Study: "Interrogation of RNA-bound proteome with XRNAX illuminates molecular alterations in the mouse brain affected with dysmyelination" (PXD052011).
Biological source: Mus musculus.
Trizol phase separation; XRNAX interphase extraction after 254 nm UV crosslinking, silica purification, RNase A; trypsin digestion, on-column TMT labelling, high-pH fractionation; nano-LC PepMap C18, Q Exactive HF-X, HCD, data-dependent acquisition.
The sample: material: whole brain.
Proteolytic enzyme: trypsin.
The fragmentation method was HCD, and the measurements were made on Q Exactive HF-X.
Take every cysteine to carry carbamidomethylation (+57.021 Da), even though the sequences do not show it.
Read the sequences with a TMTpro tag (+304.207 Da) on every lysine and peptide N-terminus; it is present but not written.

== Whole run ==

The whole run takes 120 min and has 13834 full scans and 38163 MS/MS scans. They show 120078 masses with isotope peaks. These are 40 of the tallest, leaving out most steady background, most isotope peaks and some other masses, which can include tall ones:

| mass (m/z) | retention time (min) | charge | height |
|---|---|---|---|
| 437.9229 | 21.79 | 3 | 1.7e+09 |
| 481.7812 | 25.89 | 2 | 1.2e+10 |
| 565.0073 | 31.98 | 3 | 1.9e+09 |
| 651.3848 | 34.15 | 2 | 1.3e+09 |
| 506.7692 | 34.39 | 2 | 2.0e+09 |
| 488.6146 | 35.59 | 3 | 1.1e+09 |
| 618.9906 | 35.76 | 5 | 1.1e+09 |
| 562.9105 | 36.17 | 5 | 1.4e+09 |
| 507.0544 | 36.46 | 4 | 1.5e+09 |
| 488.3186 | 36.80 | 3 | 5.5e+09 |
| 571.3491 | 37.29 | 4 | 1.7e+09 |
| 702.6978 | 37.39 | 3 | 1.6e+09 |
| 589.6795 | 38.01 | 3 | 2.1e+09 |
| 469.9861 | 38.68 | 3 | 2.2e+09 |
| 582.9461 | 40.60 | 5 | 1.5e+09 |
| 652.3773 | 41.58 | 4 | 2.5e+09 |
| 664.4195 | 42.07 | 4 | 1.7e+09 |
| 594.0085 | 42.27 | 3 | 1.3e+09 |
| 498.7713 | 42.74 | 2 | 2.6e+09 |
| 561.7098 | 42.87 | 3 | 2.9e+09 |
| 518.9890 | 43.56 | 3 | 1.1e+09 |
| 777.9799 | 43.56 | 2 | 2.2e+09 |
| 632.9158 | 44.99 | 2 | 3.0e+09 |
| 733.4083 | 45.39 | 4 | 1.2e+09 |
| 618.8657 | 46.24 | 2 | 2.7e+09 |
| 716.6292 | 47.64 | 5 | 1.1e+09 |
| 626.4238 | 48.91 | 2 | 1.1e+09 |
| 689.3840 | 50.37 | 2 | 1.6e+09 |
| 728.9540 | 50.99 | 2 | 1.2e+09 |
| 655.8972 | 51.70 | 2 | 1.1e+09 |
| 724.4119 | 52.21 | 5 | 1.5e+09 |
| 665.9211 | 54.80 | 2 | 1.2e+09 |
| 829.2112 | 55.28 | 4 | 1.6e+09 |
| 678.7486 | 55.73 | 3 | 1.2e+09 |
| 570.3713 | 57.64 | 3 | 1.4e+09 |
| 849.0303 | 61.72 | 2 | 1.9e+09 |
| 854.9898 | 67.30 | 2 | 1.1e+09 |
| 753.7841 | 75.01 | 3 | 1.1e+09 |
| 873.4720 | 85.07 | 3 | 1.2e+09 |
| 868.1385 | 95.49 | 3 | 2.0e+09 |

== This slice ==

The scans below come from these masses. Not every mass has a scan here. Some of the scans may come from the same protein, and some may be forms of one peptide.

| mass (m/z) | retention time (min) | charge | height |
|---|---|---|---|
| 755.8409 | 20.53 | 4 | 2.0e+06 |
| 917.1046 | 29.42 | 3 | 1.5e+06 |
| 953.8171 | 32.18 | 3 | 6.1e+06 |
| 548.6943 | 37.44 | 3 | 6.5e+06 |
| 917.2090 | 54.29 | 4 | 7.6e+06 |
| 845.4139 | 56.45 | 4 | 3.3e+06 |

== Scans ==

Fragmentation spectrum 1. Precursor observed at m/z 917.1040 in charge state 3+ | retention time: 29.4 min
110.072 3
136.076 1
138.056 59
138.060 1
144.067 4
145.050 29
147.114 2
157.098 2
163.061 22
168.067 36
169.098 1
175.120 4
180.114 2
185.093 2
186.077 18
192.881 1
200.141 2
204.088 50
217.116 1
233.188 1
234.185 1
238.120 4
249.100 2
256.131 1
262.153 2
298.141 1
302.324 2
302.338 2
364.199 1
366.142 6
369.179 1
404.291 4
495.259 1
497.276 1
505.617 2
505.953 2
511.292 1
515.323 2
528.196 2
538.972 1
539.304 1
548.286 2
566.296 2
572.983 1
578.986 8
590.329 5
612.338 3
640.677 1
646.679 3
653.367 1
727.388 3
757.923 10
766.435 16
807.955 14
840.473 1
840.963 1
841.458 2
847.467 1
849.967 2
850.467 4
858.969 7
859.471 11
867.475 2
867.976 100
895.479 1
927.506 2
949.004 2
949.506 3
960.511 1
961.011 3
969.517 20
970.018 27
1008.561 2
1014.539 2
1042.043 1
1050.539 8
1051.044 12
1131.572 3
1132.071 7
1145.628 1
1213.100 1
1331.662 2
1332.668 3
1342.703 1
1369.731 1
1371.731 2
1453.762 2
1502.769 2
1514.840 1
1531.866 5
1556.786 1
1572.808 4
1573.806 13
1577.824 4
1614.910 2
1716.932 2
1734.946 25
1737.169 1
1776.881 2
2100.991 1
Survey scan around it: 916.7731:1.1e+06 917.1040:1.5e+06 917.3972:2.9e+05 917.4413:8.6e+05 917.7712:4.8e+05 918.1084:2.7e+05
Leading candidate: VNSSLHSQISR plus an N-glycan near 1216 Da; its composition is open, taking the precursor as the M+1 isotope peak
ID confidence: 0.90
Interpreted peaks:
ion	m/z
immonium H	110.072
HexNAc fragment oxonium	138.056
HexNAc fragment oxonium	144.067
HexNAc-2H2O oxonium	168.067
y_1	175.120
HexNAc-H2O oxonium	186.077
HexNAc oxonium	204.088
y_2	262.153
y_6²⁺	364.199
HexHexNAc oxonium	366.142
Y0³⁺	511.292
Hex2HexNAc oxonium	528.196
Y1³⁺	578.986
y_5	590.329
Y2³⁺	646.679
y_6	727.388
Y0²⁺	766.435
y_7	840.473
Y1²⁺	867.976
y_8	927.506
Y2²⁺	969.517
Y2²⁺+i	970.018
y_9	1014.539
Y3²⁺	1050.539
Y3²⁺+i	1051.044
Y4²⁺	1131.572
Y4²⁺+i	1132.071
Y0	1531.866
Y1	1734.946

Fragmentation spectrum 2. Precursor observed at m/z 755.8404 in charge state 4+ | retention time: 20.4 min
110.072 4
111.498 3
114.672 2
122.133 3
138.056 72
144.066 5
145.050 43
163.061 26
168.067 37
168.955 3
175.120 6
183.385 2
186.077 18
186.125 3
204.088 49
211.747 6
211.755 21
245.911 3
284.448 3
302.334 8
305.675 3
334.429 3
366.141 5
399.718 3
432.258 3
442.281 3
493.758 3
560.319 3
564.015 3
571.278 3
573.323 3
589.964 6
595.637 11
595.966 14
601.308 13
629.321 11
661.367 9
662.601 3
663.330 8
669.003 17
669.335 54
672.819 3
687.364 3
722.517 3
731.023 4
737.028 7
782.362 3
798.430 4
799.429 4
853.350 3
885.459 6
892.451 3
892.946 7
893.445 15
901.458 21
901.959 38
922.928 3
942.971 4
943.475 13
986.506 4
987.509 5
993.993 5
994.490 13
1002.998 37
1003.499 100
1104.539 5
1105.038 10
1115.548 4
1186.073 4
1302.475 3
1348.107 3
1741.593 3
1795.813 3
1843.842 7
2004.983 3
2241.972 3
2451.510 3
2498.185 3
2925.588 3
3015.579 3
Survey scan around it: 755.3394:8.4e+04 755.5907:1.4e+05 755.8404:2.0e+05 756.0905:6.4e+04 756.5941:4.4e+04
Leading candidate: HMN(+1216.42)ETSHTQGSLR via the M+2 peak
ID confidence: 0.90
Interpreted peaks:
ion	m/z
immonium H	110.072
HexNAc fragment oxonium	138.056
HexNAc fragment oxonium	144.066
HexNAc-2H2O oxonium	168.067
y_1	175.120
HexNAc-H2O oxonium	186.077
HexNAc oxonium	204.088
HexHexNAc oxonium	366.141
y_7²⁺	399.718
y_4	432.258
b_1	442.281
y_9²⁺	493.758
y_5	560.319
b_7²⁺	571.278
b_2	573.323
Y0³⁺	601.308
y_6	661.367
Y1³⁺	669.003
Y1³⁺+i	669.335
b_3	687.364
y_7	798.430
y_7+i	799.429
y_8	885.459
Y0²⁺	901.458
Y0²⁺+i	901.959
y_9	986.506
y_9+i	987.509
Y1²⁺	1002.998
Y1²⁺+i	1003.499
Y2²⁺	1104.539
Y2²⁺+i	1105.038
y_10	1115.548
Y1	2004.983

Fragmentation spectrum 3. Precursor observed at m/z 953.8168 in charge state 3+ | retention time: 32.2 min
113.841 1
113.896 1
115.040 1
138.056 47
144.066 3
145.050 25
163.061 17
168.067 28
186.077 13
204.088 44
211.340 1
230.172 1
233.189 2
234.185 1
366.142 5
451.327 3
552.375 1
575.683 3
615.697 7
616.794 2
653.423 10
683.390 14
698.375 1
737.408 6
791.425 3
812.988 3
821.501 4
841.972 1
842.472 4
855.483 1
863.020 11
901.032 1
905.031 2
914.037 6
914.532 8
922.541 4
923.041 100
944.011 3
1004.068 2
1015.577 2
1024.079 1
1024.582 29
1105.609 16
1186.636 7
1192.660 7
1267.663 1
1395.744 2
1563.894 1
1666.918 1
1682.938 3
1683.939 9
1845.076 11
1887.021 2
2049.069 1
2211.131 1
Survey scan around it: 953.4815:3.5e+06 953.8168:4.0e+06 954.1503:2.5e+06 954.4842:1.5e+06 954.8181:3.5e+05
Leading candidate: IRNVSDTTK carrying about 1216 Da of N-glycan of unsettled composition, taking the precursor as the M+1 isotope peak
ID confidence: 0.90
Interpreted peaks:
ion	m/z
HexNAc fragment oxonium	138.056
HexNAc fragment oxonium	144.066
HexNAc-2H2O oxonium	168.067
HexNAc-H2O oxonium	186.077
HexNAc oxonium	204.088
HexHexNAc oxonium	366.142
y_1	451.327
y_2	552.375
Y1³⁺	615.697
y_3	653.423
Y2³⁺	683.390
Y3³⁺	737.408
Y4³⁺	791.425
Y0²⁺	821.501
y_5	855.483
Y1²⁺	923.041
Y2²⁺	1024.582
Y3²⁺	1105.609
Y4²⁺	1186.636
Y5²⁺	1267.663
Y1	1845.076

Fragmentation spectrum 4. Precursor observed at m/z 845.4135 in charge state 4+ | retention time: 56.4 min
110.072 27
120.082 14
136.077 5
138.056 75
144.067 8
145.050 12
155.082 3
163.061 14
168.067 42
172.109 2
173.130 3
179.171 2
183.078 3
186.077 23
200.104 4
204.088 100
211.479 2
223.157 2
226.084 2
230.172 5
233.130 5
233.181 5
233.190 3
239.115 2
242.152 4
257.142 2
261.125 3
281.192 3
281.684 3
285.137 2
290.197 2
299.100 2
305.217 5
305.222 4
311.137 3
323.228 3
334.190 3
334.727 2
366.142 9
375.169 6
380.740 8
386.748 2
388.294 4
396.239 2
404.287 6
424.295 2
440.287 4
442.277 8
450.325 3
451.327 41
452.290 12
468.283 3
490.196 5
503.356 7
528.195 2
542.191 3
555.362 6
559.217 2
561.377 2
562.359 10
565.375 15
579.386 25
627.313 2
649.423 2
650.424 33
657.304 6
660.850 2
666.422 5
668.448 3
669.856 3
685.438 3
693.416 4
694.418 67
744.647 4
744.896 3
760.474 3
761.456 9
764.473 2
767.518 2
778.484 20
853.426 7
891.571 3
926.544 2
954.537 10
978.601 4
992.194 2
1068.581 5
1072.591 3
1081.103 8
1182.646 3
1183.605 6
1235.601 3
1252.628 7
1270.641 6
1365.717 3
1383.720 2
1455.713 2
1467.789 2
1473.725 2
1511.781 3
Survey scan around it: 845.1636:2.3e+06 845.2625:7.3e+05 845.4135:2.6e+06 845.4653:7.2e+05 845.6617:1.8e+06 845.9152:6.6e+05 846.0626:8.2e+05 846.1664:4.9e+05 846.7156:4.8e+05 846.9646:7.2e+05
Leading candidate: FLEPYNDSIQAQK plus an N-glycan near 1216 Da; its composition is open, taking the precursor as the M+1 isotope peak
ID confidence: 0.90
Interpreted peaks:
ion	m/z
immonium F	120.082
immonium Y	136.077
HexNAc fragment oxonium	138.056
HexNAc fragment oxonium	144.067
HexNAc-2H2O oxonium	168.067
int(QA-CO)	172.109
HexNAc-H2O oxonium	186.077
int(QA)	200.104
HexNAc oxonium	204.088
int(PY-CO)	233.130
int(IQ)	242.152
int(PY)	261.125
y_2-NH3²⁺	281.684
y_2²⁺	290.197
cleaved tag	305.217
HexHexNAc oxonium	366.142
int(PYN)	375.169
a_1	424.295
y_1	451.327
b_1	452.290
int(PYND)	490.196
Hex2HexNAc oxonium	528.195
y_2-H2O	561.377
y_2-NH3	562.359
b_2	565.375
y_2	579.386
y_3	650.424
a_3	666.422
b_3	694.418
y_4-H2O	760.474
y_4-NH3	761.456
y_4	778.484
y_5	891.571
a_5	926.544
b_5	954.537
y_6	978.601
b_6	1068.581
Y0²⁺	1081.103
Y1²⁺	1182.646
b_7	1183.605
b_8-H2O	1252.628
b_8	1270.641
b_9-H2O	1365.717
b_9	1383.720
y_10	1467.789
b_10	1511.781

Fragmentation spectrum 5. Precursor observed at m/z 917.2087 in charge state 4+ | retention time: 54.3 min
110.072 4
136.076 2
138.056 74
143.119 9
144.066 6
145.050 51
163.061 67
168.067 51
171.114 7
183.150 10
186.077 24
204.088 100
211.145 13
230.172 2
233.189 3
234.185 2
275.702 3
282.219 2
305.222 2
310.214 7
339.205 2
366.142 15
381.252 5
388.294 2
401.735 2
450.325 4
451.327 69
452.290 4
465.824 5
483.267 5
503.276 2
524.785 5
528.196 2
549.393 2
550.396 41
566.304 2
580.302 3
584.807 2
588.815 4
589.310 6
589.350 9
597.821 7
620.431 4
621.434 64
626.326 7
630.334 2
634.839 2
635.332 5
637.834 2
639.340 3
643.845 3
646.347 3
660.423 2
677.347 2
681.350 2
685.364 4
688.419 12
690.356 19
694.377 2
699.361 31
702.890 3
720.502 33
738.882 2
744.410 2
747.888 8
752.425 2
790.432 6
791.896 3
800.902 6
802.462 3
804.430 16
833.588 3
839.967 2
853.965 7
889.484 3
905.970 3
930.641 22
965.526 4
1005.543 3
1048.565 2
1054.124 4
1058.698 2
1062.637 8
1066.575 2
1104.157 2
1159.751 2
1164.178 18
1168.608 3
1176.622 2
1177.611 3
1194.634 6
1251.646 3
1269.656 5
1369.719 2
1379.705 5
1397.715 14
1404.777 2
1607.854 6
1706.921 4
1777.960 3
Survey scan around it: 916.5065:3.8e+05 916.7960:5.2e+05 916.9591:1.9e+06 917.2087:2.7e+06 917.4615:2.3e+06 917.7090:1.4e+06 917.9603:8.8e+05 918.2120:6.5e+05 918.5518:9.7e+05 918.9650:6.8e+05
Leading candidate: FHVNYTQPLVAVK carrying about 1541 Da of N-glycan of unsettled composition, taking the precursor as the M+1 isotope peak
ID confidence: 0.90
Interpreted peaks:
ion	m/z
immonium H	110.072
immonium Y	136.076
HexNAc fragment oxonium	138.056
int(VA-CO)	143.119
HexNAc fragment oxonium	144.066
HexNAc-2H2O oxonium	168.067
int(VA)	171.114
int(PL-CO)	183.150
HexNAc-H2O oxonium	186.077
HexNAc oxonium	204.088
int(PL)	211.145
y_2²⁺	275.702
int(PLV)	310.214
int(QPL)	339.205
HexHexNAc oxonium	366.142
int(PLVA)	381.252
b_4²⁺	401.735
y_1	451.327
b_1	452.290
y_6²⁺	465.824
b_5²⁺	483.267
b_6-H2O²⁺	524.785
Hex2HexNAc oxonium	528.196
y_2	550.396
b_7-H2O²⁺	588.815
b_7-NH3²⁺	589.310
b_2	589.350
b_7²⁺	597.821
y_3	621.434
b_8-NH3²⁺	637.834
b_8²⁺	646.347
a_3	660.423
b_3	688.419
b_9-NH3²⁺	694.377
b_9²⁺	702.890
y_4	720.502
b_10²⁺	752.425
b_4	802.462
y_5	833.588
y_6	930.641
b_5	965.526
b_6-H2O	1048.565
y_7	1058.698
Y0²⁺	1062.637
b_6	1066.575
y_8	1159.751
Y1²⁺	1164.178
b_7-H2O	1176.622
b_7-NH3	1177.611
b_7	1194.634
b_9	1404.777

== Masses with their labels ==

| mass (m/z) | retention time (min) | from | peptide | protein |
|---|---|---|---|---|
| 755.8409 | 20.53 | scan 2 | HMN(+1216.42)ETSHTQGSLR via the M+2 peak | Ntrk2 |
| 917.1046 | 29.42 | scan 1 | VNSSLHSQISR, glycosylated (about 1216 Da of glycan, composition uncertain), taking the precursor as the M+1 isotope peak | Lamc1 |
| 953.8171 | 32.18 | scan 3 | IRNVSDTTK plus an N-glycan near 1216 Da; its composition is open, taking the precursor as the M+1 isotope peak | Sirpa |
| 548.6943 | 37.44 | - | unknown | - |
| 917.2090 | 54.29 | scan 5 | FHVNYTQPLVAVK plus an N-glycan near 1541 Da; its composition is open, taking the precursor as the M+1 isotope peak | Atp1b2 |
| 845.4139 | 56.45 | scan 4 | FLEPYNDSIQAQK, glycosylated (about 1216 Da of glycan, composition uncertain), taking the precursor as the M+1 isotope peak | Atp1b2 |

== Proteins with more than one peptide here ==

- Scans 4 and 5: 2 peptides of Sodium/potassium-transporting ATPase subunit beta-2 (Atp1b2, P14231). These scans cover residues 113-125 and 235-247 of its 290 residues.